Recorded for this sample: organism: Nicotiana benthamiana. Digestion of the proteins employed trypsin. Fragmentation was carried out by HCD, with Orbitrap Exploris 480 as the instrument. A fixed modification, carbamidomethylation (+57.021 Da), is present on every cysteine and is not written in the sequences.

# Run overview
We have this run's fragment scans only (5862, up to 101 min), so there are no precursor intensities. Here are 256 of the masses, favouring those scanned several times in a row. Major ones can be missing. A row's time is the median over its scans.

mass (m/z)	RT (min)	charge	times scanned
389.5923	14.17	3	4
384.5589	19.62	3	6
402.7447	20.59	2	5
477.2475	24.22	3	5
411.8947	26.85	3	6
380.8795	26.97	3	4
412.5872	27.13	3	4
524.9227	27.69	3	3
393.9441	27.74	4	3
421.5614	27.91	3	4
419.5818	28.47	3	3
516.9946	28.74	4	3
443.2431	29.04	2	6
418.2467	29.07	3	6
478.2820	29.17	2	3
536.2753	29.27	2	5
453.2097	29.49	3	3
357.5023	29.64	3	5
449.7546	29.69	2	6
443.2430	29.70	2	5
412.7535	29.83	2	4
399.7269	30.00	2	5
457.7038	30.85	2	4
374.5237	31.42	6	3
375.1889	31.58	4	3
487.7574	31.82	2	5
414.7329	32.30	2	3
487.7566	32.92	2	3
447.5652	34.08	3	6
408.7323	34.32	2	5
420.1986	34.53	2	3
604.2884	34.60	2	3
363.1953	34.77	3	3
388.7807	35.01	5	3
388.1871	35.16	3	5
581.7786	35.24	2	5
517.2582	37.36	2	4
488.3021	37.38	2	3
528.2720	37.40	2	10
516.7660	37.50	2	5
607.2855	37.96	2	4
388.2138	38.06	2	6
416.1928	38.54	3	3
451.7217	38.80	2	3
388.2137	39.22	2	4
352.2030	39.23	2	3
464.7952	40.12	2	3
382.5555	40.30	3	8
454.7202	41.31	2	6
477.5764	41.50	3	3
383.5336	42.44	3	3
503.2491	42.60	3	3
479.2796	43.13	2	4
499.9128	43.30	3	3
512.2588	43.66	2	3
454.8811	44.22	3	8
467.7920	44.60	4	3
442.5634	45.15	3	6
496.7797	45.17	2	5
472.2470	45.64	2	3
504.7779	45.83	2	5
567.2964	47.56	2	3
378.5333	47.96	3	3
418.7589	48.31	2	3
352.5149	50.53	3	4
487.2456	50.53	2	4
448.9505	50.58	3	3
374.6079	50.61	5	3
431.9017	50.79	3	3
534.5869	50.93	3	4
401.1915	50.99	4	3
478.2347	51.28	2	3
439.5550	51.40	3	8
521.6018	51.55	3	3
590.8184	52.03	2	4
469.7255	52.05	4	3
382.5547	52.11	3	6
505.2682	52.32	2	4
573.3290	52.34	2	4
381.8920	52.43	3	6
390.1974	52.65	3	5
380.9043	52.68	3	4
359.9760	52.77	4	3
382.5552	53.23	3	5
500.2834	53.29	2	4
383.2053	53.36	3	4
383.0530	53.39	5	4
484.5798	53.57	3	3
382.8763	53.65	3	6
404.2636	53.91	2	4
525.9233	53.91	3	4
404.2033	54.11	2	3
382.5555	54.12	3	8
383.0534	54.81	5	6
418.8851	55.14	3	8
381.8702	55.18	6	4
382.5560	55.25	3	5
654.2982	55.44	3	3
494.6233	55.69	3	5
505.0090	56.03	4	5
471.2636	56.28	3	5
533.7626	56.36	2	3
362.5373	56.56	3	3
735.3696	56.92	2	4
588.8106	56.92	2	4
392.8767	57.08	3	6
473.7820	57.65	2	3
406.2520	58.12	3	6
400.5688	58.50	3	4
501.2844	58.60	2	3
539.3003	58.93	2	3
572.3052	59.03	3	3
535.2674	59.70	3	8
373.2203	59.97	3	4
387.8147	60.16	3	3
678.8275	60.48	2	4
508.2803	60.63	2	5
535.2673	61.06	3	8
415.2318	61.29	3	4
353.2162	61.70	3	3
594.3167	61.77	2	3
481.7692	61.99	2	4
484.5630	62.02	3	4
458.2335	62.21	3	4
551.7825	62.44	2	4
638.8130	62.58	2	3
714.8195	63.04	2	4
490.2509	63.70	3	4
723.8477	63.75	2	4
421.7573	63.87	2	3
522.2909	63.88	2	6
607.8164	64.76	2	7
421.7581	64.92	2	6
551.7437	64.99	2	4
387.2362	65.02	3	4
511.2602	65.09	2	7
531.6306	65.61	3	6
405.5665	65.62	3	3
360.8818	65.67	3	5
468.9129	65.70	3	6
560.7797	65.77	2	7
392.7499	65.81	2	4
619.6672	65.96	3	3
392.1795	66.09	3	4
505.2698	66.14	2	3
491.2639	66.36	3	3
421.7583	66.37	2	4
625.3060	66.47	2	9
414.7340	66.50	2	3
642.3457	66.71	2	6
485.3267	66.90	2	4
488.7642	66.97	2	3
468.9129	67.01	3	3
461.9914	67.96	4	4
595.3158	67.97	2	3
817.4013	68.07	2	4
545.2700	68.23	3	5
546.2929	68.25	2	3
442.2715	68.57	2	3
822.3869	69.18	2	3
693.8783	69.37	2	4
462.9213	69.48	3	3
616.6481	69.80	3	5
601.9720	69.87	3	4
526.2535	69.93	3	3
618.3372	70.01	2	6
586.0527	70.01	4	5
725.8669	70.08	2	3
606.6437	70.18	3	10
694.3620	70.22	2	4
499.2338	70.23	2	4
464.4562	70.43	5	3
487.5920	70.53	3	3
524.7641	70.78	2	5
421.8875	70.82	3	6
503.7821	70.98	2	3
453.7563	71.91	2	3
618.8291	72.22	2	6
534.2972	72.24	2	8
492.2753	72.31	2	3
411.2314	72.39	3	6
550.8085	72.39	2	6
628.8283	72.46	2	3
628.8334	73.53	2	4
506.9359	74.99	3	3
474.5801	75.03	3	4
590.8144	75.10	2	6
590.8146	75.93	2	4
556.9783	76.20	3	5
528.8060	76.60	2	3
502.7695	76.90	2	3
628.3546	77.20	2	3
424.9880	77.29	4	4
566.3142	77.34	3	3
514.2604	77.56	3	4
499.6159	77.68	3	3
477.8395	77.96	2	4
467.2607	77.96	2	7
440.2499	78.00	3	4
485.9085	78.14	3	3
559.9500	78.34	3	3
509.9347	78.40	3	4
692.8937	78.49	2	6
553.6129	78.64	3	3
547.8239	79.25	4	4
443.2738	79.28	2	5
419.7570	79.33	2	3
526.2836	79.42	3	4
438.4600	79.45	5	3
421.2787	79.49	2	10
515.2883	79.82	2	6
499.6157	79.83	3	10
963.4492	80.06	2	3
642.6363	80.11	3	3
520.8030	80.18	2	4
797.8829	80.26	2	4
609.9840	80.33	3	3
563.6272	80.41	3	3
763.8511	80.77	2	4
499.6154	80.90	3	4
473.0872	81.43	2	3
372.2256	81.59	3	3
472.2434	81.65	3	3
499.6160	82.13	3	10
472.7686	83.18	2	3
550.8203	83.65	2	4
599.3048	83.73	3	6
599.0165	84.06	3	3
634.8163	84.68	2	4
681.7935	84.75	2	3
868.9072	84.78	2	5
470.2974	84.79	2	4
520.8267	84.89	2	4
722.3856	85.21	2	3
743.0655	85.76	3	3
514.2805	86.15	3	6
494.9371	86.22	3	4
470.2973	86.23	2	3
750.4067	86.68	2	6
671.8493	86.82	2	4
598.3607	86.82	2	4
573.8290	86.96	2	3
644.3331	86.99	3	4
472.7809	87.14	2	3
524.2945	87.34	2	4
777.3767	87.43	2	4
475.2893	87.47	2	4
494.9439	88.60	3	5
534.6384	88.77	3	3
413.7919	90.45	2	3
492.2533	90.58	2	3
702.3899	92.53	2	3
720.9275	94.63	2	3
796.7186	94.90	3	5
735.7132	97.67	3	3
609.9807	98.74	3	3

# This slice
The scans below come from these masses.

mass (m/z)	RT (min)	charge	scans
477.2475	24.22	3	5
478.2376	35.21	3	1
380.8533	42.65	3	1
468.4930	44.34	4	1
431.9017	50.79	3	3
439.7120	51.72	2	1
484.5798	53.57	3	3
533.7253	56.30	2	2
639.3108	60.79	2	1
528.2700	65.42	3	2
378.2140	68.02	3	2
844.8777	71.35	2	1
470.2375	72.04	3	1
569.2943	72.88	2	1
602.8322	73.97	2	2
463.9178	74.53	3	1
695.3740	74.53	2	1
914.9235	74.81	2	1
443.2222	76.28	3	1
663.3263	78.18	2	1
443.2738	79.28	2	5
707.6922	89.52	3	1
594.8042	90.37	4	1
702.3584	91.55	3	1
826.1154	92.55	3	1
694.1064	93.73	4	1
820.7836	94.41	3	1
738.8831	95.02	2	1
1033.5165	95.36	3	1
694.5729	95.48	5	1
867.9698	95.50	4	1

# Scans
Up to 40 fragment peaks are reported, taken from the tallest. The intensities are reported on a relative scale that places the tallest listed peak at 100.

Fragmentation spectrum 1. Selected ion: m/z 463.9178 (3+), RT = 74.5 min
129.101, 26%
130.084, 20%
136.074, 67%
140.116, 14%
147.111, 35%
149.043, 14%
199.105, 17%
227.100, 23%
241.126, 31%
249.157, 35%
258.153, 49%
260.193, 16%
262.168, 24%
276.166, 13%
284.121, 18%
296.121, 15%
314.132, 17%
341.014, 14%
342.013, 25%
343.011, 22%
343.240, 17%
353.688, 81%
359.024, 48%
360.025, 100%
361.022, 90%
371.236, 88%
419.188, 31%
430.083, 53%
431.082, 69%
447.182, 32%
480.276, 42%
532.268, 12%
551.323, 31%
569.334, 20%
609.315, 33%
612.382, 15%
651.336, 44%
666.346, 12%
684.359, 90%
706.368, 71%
What it could be:
#1 TRIPTDPEGYIK	99%
Matched peaks: y1-H2O = 129.101; y1-NH3 = 130.084; Imm-Y = 136.074; y1 = 147.111; internal-PT = 199.105; internal-PE = 227.100; b2-NH3 = 241.126; b2 = 258.153; y2 = 260.193; b5-H2O 2+ = 276.166; internal-PEG = 284.121; internal-PTD-H2O = 296.121; internal-PTD = 314.132; a3 = 343.240; y6 2+ = 353.688; b3 = 371.236; internal-PEGY = 447.182; y4 = 480.276; b5-H2O = 551.323; b5 = 569.334; y5 = 609.315; b6-H2O = 666.346; b6 = 684.359; y6 = 706.368

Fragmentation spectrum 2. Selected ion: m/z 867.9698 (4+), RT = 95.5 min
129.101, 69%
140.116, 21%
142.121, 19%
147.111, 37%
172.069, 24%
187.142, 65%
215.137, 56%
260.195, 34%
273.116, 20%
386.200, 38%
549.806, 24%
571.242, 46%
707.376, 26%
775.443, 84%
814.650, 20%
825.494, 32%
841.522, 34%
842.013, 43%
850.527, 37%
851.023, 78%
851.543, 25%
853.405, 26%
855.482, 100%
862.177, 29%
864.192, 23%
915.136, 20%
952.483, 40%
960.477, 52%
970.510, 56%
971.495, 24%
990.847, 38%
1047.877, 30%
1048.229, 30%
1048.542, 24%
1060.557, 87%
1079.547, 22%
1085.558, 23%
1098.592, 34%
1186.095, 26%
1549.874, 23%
What it could be:
#1 ITNGLDLEDKLHPGGPFDPLGLAKDPDQAAILK	90%
Matched peaks: y1-H2O = 129.101; y1 = 147.111; internal-NG = 172.069; y3 2+ = 187.142; b2 = 215.137; y2 = 260.195; internal-TNG = 273.116; b4 = 386.200; y10 2+ = 549.806; internal-PGGPFD = 571.242; y21 3+ = 707.376; y15 2+ = 775.443; y8 = 855.482; b18 2+ = 960.477; y9 = 970.510; y28 3+ = 990.847; y21 2+ = 1060.557; y31 3+ = 1085.558; b23 2+ = 1186.095; y15 = 1549.874

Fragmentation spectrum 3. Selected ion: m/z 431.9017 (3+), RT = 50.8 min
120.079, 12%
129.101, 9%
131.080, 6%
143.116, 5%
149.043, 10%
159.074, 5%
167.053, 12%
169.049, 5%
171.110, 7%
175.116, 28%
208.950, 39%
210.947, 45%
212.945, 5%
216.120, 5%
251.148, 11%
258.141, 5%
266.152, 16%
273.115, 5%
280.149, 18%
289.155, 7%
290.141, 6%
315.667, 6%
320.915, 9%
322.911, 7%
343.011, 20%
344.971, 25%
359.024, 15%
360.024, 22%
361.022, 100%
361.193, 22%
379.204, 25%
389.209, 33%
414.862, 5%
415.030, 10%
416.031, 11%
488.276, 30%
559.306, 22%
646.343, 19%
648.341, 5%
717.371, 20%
What it could be:
#1 HLQPTASAVVDR	99%
Matched peaks: y1 = 175.116; b2 = 251.148; internal-SAV = 258.141; y2-NH3 = 273.115; b5-H2O 2+ = 280.149; b5 2+ = 289.155; y2 = 290.141; b6-H2O 2+ = 315.667; b3-H2O = 361.193; b3 = 379.204; y3 = 389.209; y4 = 488.276; y6 = 646.343; b6 = 648.341

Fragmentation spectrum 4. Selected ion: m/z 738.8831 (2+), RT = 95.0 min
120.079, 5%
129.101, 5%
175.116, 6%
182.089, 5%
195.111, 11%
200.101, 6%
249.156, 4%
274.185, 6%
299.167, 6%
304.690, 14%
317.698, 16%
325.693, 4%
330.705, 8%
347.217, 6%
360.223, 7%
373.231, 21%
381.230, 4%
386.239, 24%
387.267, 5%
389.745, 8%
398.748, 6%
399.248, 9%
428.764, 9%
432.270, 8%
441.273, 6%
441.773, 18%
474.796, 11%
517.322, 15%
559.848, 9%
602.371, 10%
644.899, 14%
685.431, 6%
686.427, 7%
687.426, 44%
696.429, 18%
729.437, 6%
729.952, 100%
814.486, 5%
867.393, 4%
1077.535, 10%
What it could be:
#1 QAVTPLSEFEDKL	90%
Matched peaks: Imm-F = 120.079; b2-H2O = 182.089; b2 = 200.101; b3 = 299.167; y7 = 867.393; y9 = 1077.535

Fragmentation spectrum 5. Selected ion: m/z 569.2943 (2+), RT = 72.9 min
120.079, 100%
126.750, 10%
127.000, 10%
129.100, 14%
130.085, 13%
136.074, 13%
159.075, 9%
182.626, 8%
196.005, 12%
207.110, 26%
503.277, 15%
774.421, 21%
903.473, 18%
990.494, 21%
What it could be:
#1 FSESAIDQIK	90%
Matched peaks: Imm-F = 120.079; y1-NH3 = 130.085; internal-SA = 159.075; a2 = 207.110; y4 = 503.277; y7 = 774.421; y8 = 903.473; y9 = 990.494

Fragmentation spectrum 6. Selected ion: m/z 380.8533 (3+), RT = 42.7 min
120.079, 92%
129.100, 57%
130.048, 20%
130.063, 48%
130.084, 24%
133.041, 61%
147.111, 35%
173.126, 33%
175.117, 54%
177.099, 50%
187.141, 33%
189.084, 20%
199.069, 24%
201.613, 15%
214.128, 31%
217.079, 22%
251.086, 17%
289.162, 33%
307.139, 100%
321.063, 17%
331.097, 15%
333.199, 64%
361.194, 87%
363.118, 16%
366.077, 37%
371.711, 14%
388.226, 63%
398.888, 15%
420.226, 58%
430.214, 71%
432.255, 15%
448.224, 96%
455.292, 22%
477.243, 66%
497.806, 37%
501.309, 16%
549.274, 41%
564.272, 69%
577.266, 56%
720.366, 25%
What it could be:
#1 RGFSESGLCK	99%
Matched peaks: Imm-F = 120.079; y1-H2O = 129.100; y1-NH3 = 130.084; Imm-C(cam) = 133.041; y1 = 147.111; internal-SE-CO = 189.084; internal-SE-H2O = 199.069; b2 = 214.128; internal-SE = 217.079; y2 = 307.139; a3 = 333.199; b3 = 361.194; y3 = 420.226; b4-H2O = 430.214; b4 = 448.224; y4 = 477.243; a5 = 549.274; y5 = 564.272; b5 = 577.266

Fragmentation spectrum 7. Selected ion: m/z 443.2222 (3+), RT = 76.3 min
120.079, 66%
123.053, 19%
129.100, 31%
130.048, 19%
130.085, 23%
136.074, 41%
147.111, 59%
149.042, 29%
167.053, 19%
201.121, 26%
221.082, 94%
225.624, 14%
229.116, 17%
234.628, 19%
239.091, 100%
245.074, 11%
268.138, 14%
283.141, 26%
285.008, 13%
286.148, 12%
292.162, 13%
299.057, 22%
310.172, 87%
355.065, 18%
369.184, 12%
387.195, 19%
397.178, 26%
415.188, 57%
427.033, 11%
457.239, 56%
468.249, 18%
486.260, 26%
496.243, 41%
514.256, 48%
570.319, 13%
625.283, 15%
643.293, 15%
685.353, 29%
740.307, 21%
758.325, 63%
What it could be:
#1 EREVEDLFYK	99%
Matched peaks: Imm-F = 120.079; y1-H2O = 129.100; y1-NH3 = 130.085; Imm-Y = 136.074; y1 = 147.111; internal-EV-CO = 201.121; internal-EV = 229.116; internal-ED = 245.074; b2-H2O = 268.138; b2 = 286.148; y2-H2O = 292.162; y2 = 310.172; a3 = 387.195; b3-H2O = 397.178; b3 = 415.188; y3 = 457.239; a4 = 486.260; b4-H2O = 496.243; b4 = 514.256; y4 = 570.319; b5-H2O = 625.283; b5 = 643.293; y5 = 685.353; b6-H2O = 740.307; b6 = 758.325

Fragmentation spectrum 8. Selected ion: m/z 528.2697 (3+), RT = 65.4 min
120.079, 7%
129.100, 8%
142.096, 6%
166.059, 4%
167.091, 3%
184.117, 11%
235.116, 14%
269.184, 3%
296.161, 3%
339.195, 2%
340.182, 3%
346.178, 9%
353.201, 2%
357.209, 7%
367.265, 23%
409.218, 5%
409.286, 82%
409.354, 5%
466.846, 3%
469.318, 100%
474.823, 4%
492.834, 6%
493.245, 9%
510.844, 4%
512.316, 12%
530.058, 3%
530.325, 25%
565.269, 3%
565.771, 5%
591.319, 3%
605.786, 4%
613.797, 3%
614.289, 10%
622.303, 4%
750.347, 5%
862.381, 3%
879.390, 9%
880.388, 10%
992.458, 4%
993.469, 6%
What it could be:
#1 KLDPHIEEQFGGGR	90%
Matched peaks: Imm-F = 120.079; b5 2+ = 296.161; b3-H2O = 339.195; b3-NH3 = 340.182; y4 = 346.178; b3 = 357.209; y5 = 493.245; y10 2+ = 565.269; b5 = 591.319; y11 2+ = 613.797; y7 = 750.347; y8-NH3 = 862.381; y8 = 879.390; y8 isotope = 880.388; y9 = 992.458

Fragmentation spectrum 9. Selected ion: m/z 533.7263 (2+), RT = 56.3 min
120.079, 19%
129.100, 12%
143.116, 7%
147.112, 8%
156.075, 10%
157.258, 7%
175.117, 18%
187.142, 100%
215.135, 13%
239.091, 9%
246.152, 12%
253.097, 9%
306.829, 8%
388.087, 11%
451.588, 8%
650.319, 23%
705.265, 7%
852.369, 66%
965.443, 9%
What it could be: no reliable match

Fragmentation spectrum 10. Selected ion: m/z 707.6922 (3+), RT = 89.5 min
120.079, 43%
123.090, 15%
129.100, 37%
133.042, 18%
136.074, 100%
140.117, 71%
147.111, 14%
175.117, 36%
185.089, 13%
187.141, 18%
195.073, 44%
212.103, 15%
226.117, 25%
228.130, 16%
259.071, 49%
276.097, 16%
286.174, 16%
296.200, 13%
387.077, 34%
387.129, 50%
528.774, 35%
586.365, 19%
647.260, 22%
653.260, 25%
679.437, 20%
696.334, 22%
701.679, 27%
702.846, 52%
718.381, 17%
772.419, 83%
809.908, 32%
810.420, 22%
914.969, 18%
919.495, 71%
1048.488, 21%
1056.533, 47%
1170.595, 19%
What it could be:
#1 QM[Oxidation]QVTIAYNHFGEGLIQR	99%
Matched peaks: Imm-F = 120.079; Imm-Y = 136.074; y1 = 175.117; internal-QV = 228.130; b2-NH3 = 259.071; b2 = 276.097; internal-TIA = 286.174; b3-NH3 = 387.129; y9 2+ = 528.774; y5 = 586.365; p-H2O 3+ = 701.679; y12 2+ = 702.846; y7 = 772.419; y14 2+ = 809.908; y16-NH3 2+ = 914.969; y8 = 919.495; y9 = 1056.533; y10 = 1170.595

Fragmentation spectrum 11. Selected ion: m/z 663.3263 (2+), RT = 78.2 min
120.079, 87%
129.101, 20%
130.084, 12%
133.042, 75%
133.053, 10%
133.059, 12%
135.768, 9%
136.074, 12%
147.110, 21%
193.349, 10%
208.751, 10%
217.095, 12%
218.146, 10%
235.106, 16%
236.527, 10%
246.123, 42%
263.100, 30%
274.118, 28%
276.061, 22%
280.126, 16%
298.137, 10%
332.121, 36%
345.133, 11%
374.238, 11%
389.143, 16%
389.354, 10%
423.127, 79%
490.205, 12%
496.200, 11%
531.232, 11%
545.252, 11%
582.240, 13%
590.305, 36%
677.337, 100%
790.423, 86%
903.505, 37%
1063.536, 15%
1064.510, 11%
What it could be:
#1 FDCLLSSEQVK	99%
Matched peaks: Imm-F = 120.079; y1-H2O = 129.101; y1-NH3 = 130.084; Imm-C(cam) = 133.042; y1 = 147.110; a2 = 235.106; internal-CL-CO = 246.123; b2 = 263.100; internal-CL = 274.118; internal-DC = 276.061; y3 = 374.238; internal-DCL = 389.143; b3 = 423.127; y5 = 590.305; y6 = 677.337; y7 = 790.423; y8 = 903.505; y9 = 1063.536

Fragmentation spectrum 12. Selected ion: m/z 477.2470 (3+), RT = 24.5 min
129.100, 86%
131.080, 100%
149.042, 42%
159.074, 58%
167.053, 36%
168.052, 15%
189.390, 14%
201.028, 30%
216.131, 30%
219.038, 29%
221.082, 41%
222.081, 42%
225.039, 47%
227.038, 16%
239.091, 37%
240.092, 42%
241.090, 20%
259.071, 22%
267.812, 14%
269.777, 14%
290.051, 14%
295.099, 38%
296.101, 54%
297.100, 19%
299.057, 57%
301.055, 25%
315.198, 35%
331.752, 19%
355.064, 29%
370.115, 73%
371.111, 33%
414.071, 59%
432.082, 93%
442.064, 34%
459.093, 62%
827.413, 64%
What it could be: no peptide assigned

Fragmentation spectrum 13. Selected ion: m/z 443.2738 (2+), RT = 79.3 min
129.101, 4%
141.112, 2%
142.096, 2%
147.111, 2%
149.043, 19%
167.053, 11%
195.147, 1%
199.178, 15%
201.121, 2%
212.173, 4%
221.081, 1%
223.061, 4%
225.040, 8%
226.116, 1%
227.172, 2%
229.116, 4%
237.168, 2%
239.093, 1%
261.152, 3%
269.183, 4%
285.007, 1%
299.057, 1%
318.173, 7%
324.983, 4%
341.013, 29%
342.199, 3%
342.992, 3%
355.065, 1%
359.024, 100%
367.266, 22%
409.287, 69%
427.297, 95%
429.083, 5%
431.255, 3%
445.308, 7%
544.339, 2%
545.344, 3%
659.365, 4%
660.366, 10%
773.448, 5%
What it could be:
#1 IIDLIGNK	85%
Matched peaks: y1-H2O = 129.101; y1 = 147.111; a2 = 199.178; b2 = 227.172; y2 = 261.152; y3 = 318.173; b3 = 342.199; y4 = 431.255; y5 = 544.339; y6 = 659.365

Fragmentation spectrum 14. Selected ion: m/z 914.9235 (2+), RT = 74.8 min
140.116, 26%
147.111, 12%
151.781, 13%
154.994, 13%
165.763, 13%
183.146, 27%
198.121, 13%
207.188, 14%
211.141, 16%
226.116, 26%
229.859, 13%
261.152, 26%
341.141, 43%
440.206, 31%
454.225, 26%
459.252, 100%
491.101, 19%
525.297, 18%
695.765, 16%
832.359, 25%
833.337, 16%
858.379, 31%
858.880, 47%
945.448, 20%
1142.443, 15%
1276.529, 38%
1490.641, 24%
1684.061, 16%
What it could be:
#1 LPQDVSDEIEEDPTGGK	99%
Matched peaks: y1 = 147.111; a2 = 183.146; internal-PQ-CO = 198.121; b2 = 211.141; internal-PQ = 226.116; y3 = 261.152; internal-PQD = 341.141; b4 = 454.225; y5 = 459.252; y8 = 832.359; y16 2+ = 858.379; y16 2+ isotope = 858.880; y9 = 945.448; y12 = 1276.529; y14 = 1490.641

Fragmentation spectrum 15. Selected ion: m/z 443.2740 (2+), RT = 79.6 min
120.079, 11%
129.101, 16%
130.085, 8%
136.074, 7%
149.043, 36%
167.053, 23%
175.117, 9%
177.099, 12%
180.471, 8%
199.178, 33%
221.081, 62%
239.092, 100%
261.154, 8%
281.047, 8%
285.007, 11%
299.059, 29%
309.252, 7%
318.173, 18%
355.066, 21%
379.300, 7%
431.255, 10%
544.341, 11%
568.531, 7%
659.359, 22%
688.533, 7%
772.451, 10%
Same precursor as scan 13 and at about the same time. The peaks in common include that scan's y2, y3, y4, y5 and y6.
What it could be:
#1 IIDLIGNK	95%
Matched peaks: y1-H2O = 129.101; y1-NH3 = 130.085; a2 = 199.178; y2 = 261.154; y3 = 318.173; y4 = 431.255; y5 = 544.341; y6 = 659.359; y7 = 772.451

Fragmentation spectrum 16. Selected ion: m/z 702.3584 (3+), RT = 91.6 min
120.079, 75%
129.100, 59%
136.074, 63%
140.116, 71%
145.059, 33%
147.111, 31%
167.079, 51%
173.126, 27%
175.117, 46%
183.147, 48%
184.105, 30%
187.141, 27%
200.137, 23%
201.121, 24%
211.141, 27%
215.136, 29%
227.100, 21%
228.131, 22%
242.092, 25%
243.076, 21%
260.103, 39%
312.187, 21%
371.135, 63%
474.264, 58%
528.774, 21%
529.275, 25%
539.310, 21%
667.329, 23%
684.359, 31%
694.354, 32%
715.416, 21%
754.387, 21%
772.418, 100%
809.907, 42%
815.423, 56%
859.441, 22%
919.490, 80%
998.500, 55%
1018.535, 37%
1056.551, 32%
Relative to scan 10, the neutral mass is about 16.00 Da lighter. The peaks in common include scan 10's y1, y7, y8, y9, y9 2+ and y14 2+. Shifted by that mass: that scan's b2 to 260.103.
What it could be:
#1 QMQVTIAYNHFGEGLIQR	90%
Matched peaks: Imm-F = 120.079; Imm-Y = 136.074; internal-VT-CO = 173.126; y1 = 175.117; internal-TI-CO = 187.141; internal-QV-CO = 200.137; internal-VT = 201.121; internal-TI = 215.136; internal-QV = 228.131; b2-H2O = 242.092; b2-NH3 = 243.076; b2 = 260.103; b3-NH3 = 371.135; y9 2+ = 528.774; y9 2+ isotope = 529.275; y11 2+ = 667.329; b7-H2O = 754.387; y7 = 772.418; y14 2+ = 809.907; y15 2+ = 859.441; y8 = 919.490; y9 = 1056.551

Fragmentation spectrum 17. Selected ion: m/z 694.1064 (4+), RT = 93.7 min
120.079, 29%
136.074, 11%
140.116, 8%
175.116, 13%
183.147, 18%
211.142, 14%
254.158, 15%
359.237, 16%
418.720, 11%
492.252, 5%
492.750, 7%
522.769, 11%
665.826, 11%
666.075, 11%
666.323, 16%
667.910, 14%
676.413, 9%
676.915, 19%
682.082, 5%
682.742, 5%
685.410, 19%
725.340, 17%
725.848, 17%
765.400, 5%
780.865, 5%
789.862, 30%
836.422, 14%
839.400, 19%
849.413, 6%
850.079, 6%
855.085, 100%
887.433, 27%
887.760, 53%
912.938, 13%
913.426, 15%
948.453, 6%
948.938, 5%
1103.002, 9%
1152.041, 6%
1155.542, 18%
What it could be:
#1 IPPRPPGYAFVEFEEVRDAEDAIR	90%
Matched peaks: Imm-F = 120.079; Imm-Y = 136.074; y1 = 175.116; a2 = 183.147; b2 = 211.142; internal-PR = 254.158; y3 = 359.237; y9 2+ = 522.769; y23 4+ = 665.826; y23 4+ isotope = 666.075; y23 4+ 2nd isotope = 666.323; y12 2+ = 725.340; y12 2+ isotope = 725.848; y13-H2O 2+ = 780.865; y13 2+ = 789.862; y14 2+ = 839.400; y22 3+ = 855.085; y23 3+ = 887.433; y23 3+ isotope = 887.760; y15 2+ = 912.938; y16 2+ = 948.453; y20 2+ = 1155.542

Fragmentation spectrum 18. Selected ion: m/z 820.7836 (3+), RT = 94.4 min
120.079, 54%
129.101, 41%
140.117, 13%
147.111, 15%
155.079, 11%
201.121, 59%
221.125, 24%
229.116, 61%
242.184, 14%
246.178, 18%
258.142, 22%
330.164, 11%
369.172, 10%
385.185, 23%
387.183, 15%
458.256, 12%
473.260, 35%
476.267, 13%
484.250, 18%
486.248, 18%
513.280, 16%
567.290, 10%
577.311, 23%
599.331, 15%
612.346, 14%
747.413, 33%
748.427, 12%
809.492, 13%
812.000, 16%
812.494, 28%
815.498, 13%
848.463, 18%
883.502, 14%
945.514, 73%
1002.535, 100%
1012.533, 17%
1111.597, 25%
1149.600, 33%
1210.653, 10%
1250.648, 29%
What it could be:
#1 VETGVIKPGMVVTFGPTGLTTEVK	75%
#2 VETGVLKPGMVVTFGPTGLTTEVK	20%
Matched peaks under the best match: Imm-F = 120.079; y1-H2O = 129.101; y1 = 147.111; internal-PG = 155.079; a2 = 201.121; b2 = 229.116; internal-IK = 242.184; y2 = 246.178; internal-TGV = 258.142; b3 = 330.164; b4-H2O = 369.172; internal-PGMV = 385.185; b4 = 387.183; y4-H2O = 458.256; y9 2+ = 473.260; y4 = 476.267; internal-PGMVV = 484.250; b5 = 486.248; y5 = 577.311; b6 = 599.331; y7 = 747.413; y8 = 848.463; y9 = 945.514; y10 = 1002.535; b10 = 1012.533; b11 = 1111.597; y11 = 1149.600; y12 = 1250.648

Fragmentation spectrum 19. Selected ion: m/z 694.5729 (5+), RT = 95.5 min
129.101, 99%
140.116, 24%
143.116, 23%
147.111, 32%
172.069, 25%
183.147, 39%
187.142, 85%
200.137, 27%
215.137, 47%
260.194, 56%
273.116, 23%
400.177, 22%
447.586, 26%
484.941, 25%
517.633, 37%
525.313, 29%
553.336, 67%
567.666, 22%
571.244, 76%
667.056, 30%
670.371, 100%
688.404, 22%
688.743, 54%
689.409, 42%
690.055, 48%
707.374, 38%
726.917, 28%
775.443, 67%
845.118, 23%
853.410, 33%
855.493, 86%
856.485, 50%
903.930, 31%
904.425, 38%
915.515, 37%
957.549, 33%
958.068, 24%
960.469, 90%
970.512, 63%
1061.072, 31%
The same neutral mass as scan 2, in a different charge state and at about the same time. Recurring here: scan 2's b18 2+, y1, y2, y3 2+, y8, y9, y15 2+ and y21 3+.
What it could be:
#1 ITNGLDLEDKLHPGGPFDPLGLAKDPDQAAILK	90%
Matched peaks: y1-H2O = 129.101; y1 = 147.111; y3 2+ = 187.142; b2 = 215.137; y2 = 260.194; internal-TNG = 273.116; internal-NGLD = 400.177; internal-PGGPFD = 571.244; y13 2+ = 670.371; y21 3+ = 707.374; y14 2+ = 726.917; y15 2+ = 775.443; y8 = 855.493; b18 2+ = 960.469; y9 = 970.512

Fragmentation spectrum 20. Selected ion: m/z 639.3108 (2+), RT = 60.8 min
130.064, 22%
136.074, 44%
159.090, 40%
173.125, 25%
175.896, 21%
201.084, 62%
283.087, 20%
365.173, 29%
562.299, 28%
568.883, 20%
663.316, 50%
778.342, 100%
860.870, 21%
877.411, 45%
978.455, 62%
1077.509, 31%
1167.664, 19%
What it could be:
#1 EAVTVDCLQSR	99%
Matched peaks: b2 = 201.084; y5 = 663.316; y6 = 778.342; y7 = 877.411; y8 = 978.455

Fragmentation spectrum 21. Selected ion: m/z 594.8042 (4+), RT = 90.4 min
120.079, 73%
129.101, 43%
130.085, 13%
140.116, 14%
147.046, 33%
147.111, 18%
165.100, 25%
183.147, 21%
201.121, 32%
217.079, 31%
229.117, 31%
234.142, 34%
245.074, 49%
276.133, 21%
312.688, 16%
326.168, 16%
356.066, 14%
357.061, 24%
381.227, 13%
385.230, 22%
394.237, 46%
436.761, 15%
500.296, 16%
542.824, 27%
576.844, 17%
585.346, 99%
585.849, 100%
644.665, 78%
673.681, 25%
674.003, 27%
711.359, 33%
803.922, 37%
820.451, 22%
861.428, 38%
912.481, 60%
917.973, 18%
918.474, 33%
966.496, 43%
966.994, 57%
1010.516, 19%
What it could be:
#1 IDESPLDGKVFDREGLEELSK	90%
Matched peaks: Imm-F = 120.079; y1-H2O = 129.101; y1-NH3 = 130.085; y1 = 147.111; a2 = 201.121; b2 = 229.117; y2 = 234.142; internal-PLD = 326.168; y17 3+ = 644.665; y18 3+ = 673.681; y12 2+ = 711.359; y14 2+ = 803.922; y15 2+ = 861.428; y16 2+ = 917.973; y16 2+ isotope = 918.474; y17 2+ = 966.496; y17 2+ isotope = 966.994

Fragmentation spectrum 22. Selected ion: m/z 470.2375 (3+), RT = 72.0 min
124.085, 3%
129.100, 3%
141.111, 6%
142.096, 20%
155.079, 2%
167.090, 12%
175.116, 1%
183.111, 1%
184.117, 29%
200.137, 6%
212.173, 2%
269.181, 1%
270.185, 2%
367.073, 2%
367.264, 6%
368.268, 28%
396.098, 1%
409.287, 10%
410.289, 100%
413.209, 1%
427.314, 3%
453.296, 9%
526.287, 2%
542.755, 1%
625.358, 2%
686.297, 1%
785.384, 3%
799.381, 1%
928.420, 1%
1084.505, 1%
What it could be:
#1 NIPGVEICHVDR	45%
#2 NLPGVEICHVDR	45%
Matched peaks under the best match: y1 = 175.116; a2 = 200.137; y9 2+ = 542.755; y5 = 686.297; y6 = 799.381; y7 = 928.420; y9 = 1084.505

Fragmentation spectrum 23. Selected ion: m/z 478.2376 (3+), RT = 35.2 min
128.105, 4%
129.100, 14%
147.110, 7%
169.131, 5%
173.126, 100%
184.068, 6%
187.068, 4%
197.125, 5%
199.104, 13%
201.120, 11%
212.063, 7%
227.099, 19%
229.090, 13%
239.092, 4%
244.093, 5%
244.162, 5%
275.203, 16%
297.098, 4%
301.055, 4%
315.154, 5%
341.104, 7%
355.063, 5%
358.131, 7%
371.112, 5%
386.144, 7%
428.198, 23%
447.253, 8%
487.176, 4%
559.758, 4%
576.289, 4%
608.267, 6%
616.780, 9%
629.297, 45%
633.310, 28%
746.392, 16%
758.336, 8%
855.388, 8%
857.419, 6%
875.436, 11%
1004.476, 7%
What it could be:
#1 SINNEELGEGDKK	99%
Matched peaks: y1-H2O = 129.100; y1 = 147.110; a2 = 173.126; internal-GE = 187.068; b2 = 201.120; internal-NN = 229.090; y2 = 275.203; internal-NNE = 358.131; y4 = 447.253; y10 2+ = 559.758; y5 = 576.289; y11-NH3 2+ = 608.267; y11 2+ = 616.780; y6 = 633.310; y7 = 746.392; y8-H2O = 857.419; y8 = 875.436; y9 = 1004.476

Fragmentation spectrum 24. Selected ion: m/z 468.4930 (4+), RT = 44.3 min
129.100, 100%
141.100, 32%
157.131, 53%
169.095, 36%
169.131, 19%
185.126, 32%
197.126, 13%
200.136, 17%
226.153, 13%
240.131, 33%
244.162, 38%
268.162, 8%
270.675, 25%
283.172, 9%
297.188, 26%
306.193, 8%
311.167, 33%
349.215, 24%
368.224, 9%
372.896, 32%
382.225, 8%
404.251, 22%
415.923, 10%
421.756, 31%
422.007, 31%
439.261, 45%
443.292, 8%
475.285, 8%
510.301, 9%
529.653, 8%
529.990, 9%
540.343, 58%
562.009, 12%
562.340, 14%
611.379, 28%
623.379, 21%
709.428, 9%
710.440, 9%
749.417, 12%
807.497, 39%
What it could be: no confident match

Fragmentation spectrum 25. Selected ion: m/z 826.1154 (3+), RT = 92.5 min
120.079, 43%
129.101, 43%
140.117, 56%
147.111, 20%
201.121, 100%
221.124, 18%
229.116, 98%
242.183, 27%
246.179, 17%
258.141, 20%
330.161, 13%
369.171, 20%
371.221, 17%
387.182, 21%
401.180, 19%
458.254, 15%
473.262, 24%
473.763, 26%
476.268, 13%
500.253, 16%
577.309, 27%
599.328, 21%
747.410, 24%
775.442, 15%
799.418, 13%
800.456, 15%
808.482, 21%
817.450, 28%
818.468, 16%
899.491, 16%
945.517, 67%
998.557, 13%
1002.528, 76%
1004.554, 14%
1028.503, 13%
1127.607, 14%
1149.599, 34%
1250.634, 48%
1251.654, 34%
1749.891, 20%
What it could be:
#1 VETGVIKPGM[Oxidation]VVTFGPTGLTTEVK	75%
#2 VETGVLKPGM[Oxidation]VVTFGPTGLTTEVK	20%
Matched peaks under the best match: Imm-F = 120.079; y1-H2O = 129.101; y1 = 147.111; a2 = 201.121; b2 = 229.116; internal-IK = 242.183; y2 = 246.179; internal-TGV = 258.141; b3 = 330.161; b4-H2O = 369.171; internal-TGVI = 371.221; b4 = 387.182; internal-PGM[Oxidation]V = 401.180; y4-H2O = 458.254; y9 2+ = 473.262; y9 2+ isotope = 473.763; y4 = 476.268; y5 = 577.309; b6 = 599.328; y7 = 747.410; y9 = 945.517; y10 = 1002.528; b11 = 1127.607; y11 = 1149.599; y12 = 1250.634; y17 = 1749.891

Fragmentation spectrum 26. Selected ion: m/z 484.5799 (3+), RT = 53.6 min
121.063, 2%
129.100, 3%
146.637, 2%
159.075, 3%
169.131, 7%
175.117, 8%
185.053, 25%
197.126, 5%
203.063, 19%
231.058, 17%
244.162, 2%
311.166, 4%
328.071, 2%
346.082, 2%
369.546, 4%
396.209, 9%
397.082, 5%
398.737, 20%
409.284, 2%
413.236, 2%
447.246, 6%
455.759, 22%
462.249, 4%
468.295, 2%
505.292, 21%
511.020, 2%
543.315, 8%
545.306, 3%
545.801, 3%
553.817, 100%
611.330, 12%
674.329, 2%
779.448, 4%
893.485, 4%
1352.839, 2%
What it could be:
#1 DDDPVNPRPGTLR	85%
#2 DDDPVNPRPGTIR	10%
Matched peaks under the best match: internal-GT = 159.075; internal-PV-CO = 169.131; y1 = 175.117; internal-PV = 197.126; a2 = 203.063; b2 = 231.058; internal-PVN = 311.166; b3-H2O = 328.071; b3 = 346.082; y10 3+ = 369.546; y7 2+ = 398.737; y8-NH3 2+ = 447.246; y8 2+ = 455.759; y9 2+ = 505.292; y5 = 543.315; y10-NH3 2+ = 545.306; y10 2+ = 553.817; y11 2+ = 611.330; y7-NH3 = 779.448; y8-NH3 = 893.485

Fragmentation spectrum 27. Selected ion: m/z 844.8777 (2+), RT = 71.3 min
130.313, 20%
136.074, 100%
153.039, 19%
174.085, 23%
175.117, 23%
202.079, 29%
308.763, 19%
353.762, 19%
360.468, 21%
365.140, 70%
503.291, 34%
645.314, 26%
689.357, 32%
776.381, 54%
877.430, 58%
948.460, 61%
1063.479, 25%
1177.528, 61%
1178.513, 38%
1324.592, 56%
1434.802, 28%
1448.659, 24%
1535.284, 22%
What it could be:
#1 NSYFNDATSGETNIR	99%
Matched peaks: Imm-Y = 136.074; a2 = 174.085; y1 = 175.117; b2 = 202.079; b3 = 365.140; y4 = 503.291; y6 = 689.357; y7 = 776.381; y8 = 877.430; y9 = 948.460; y10 = 1063.479; y11 = 1177.528; y12 = 1324.592

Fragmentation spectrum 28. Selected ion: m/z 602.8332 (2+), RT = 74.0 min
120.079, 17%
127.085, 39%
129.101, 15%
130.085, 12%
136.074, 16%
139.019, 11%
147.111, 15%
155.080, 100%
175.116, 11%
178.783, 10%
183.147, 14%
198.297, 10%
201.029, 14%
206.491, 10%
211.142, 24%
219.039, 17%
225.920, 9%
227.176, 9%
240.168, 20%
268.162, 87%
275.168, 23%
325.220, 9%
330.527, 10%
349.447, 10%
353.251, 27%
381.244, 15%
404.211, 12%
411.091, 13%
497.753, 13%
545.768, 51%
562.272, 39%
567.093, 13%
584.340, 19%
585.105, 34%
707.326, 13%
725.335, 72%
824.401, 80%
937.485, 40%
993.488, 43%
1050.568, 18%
What it could be:
#1 GPLIVYGTEGAK	99%
Matched peaks: a2 = 127.085; y1-H2O = 129.101; y1-NH3 = 130.085; Imm-Y = 136.074; y1 = 147.111; b2 = 155.080; internal-PL-CO = 183.147; internal-PL = 211.142; a3 = 240.168; b3 = 268.162; y3 = 275.168; a4 = 353.251; b4 = 381.244; y4 = 404.211; y6 = 562.272; y7-H2O = 707.326; y7 = 725.335; y8 = 824.401; y9 = 937.485; y10 = 1050.568

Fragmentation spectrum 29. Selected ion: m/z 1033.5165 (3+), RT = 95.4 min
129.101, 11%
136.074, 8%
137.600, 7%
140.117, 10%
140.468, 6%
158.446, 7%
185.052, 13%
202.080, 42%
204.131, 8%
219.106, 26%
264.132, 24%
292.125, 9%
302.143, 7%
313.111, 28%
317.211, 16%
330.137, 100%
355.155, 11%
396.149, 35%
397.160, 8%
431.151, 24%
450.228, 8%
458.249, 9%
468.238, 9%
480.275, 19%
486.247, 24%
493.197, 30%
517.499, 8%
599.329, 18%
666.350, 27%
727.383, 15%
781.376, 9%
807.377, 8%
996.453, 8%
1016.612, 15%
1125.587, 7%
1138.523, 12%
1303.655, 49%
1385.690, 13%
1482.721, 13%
What it could be:
#1 SNQYPSTSLIQIEGVNTKEEVDWYLGK	90%
Matched peaks: y1-H2O = 129.101; Imm-Y = 136.074; b2-NH3 = 185.052; b2 = 202.080; y2 = 204.131; internal-QY-CO = 264.132; internal-QY = 292.125; a3 = 302.143; b3-NH3 = 313.111; y3 = 317.211; b3 = 330.137; y4 = 480.275; internal-KEEV = 486.247; b4 = 493.197; internal-PSTSLI = 599.329; y5 = 666.350; y6 = 781.376; y9 = 1138.523; y23 2+ = 1303.655

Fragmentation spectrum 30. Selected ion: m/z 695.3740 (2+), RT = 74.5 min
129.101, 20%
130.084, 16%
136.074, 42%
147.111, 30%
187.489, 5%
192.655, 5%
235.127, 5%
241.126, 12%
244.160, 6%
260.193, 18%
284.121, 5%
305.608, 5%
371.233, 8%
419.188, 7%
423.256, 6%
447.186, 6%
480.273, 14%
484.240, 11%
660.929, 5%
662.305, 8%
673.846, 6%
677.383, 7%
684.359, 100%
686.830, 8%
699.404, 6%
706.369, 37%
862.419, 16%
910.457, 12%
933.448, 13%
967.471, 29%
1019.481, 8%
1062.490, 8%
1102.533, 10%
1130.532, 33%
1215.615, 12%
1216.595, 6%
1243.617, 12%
The same neutral mass as scan 1, at another charge and at about the same time. Recurring here: that scan's b3, b6, y1, y2, y4 and y6.
What it could be:
#1 TRIPTDPEGYIK	90%
Matched peaks: y1-H2O = 129.101; y1-NH3 = 130.084; Imm-Y = 136.074; y1 = 147.111; b2-NH3 = 241.126; y2 = 260.193; internal-PEG = 284.121; b3 = 371.233; y3 = 423.256; y4 = 480.273; b9 2+ = 484.240; b6 = 684.359; y6 = 706.369; b8 = 910.457; b9 = 967.471; y9 = 1019.481; a10 = 1102.533; b10 = 1130.532; a11 = 1215.615; b11 = 1243.617

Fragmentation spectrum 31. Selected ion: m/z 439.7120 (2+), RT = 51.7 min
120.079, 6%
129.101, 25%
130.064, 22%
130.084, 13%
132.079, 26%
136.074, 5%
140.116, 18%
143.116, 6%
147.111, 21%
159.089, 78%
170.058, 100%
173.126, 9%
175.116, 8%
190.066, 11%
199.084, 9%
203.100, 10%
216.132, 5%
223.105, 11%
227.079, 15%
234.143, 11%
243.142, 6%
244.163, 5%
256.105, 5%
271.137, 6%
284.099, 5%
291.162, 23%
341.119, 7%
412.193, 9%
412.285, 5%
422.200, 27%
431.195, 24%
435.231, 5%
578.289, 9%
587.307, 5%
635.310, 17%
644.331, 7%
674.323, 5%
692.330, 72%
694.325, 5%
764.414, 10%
What it could be:
#1 WGGGVMGSK	99%
Matched peaks: y1-H2O = 129.101; y1-NH3 = 130.084; y1 = 147.111; Imm-W = 159.089; y2-H2O = 216.132; y2 = 234.143; internal-GGGV = 271.137; y3 = 291.162; y4 = 422.200; p-NH3 2+ = 431.195; y6 = 578.289; y7 = 635.310; y8-H2O = 674.323; y8 = 692.330

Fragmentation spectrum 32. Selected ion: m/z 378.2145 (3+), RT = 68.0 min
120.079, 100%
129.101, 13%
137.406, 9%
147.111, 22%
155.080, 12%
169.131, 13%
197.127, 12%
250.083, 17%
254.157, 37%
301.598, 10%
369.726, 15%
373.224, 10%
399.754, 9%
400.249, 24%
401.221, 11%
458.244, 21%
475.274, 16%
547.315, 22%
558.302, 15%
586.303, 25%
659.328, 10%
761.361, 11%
What it could be:
#1 RPFGQFGPVK	99%
Matched peaks: Imm-F = 120.079; y1-H2O = 129.101; y1 = 147.111; internal-GP = 155.080; internal-PV-CO = 169.131; internal-PV = 197.127; b2 = 254.157; y4 = 400.249; b3 = 401.221; b4 = 458.244; y5 = 547.315; b5 = 586.303

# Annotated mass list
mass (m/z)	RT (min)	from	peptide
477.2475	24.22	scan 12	unassigned
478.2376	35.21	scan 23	SINNEELGEGDKK
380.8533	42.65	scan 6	RGFSESGLCK
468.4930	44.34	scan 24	unassigned
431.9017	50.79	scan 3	HLQPTASAVVDR
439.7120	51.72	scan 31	WGGGVMGSK
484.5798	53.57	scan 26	DDDPVNPRPGTLR
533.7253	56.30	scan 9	unassigned
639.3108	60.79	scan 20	EAVTVDCLQSR
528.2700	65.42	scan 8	KLDPHIEEQFGGGR
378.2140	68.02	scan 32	RPFGQFGPVK
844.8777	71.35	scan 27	NSYFNDATSGETNIR
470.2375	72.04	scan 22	NIPGVEICHVDR (I or L uncertain)
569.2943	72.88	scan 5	FSESAIDQIK
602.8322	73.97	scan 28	GPLIVYGTEGAK
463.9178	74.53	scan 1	TRIPTDPEGYIK
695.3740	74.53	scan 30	TRIPTDPEGYIK
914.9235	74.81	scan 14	LPQDVSDEIEEDPTGGK
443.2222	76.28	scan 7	EREVEDLFYK
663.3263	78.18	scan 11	FDCLLSSEQVK
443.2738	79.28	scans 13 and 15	IIDLIGNK
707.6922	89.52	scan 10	QM[Oxidation]QVTIAYNHFGEGLIQR
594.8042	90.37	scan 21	IDESPLDGKVFDREGLEELSK
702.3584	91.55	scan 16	QMQVTIAYNHFGEGLIQR
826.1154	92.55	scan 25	VETGVIKPGM[Oxidation]VVTFGPTGLTTEVK (I or L uncertain)
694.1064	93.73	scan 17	IPPRPPGYAFVEFEEVRDAEDAIR
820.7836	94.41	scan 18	VETGVIKPGMVVTFGPTGLTTEVK (I or L uncertain)
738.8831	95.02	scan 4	QAVTPLSEFEDKL
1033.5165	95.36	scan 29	SNQYPSTSLIQIEGVNTKEEVDWYLGK
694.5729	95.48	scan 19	ITNGLDLEDKLHPGGPFDPLGLAKDPDQAAILK
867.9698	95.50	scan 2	ITNGLDLEDKLHPGGPFDPLGLAKDPDQAAILK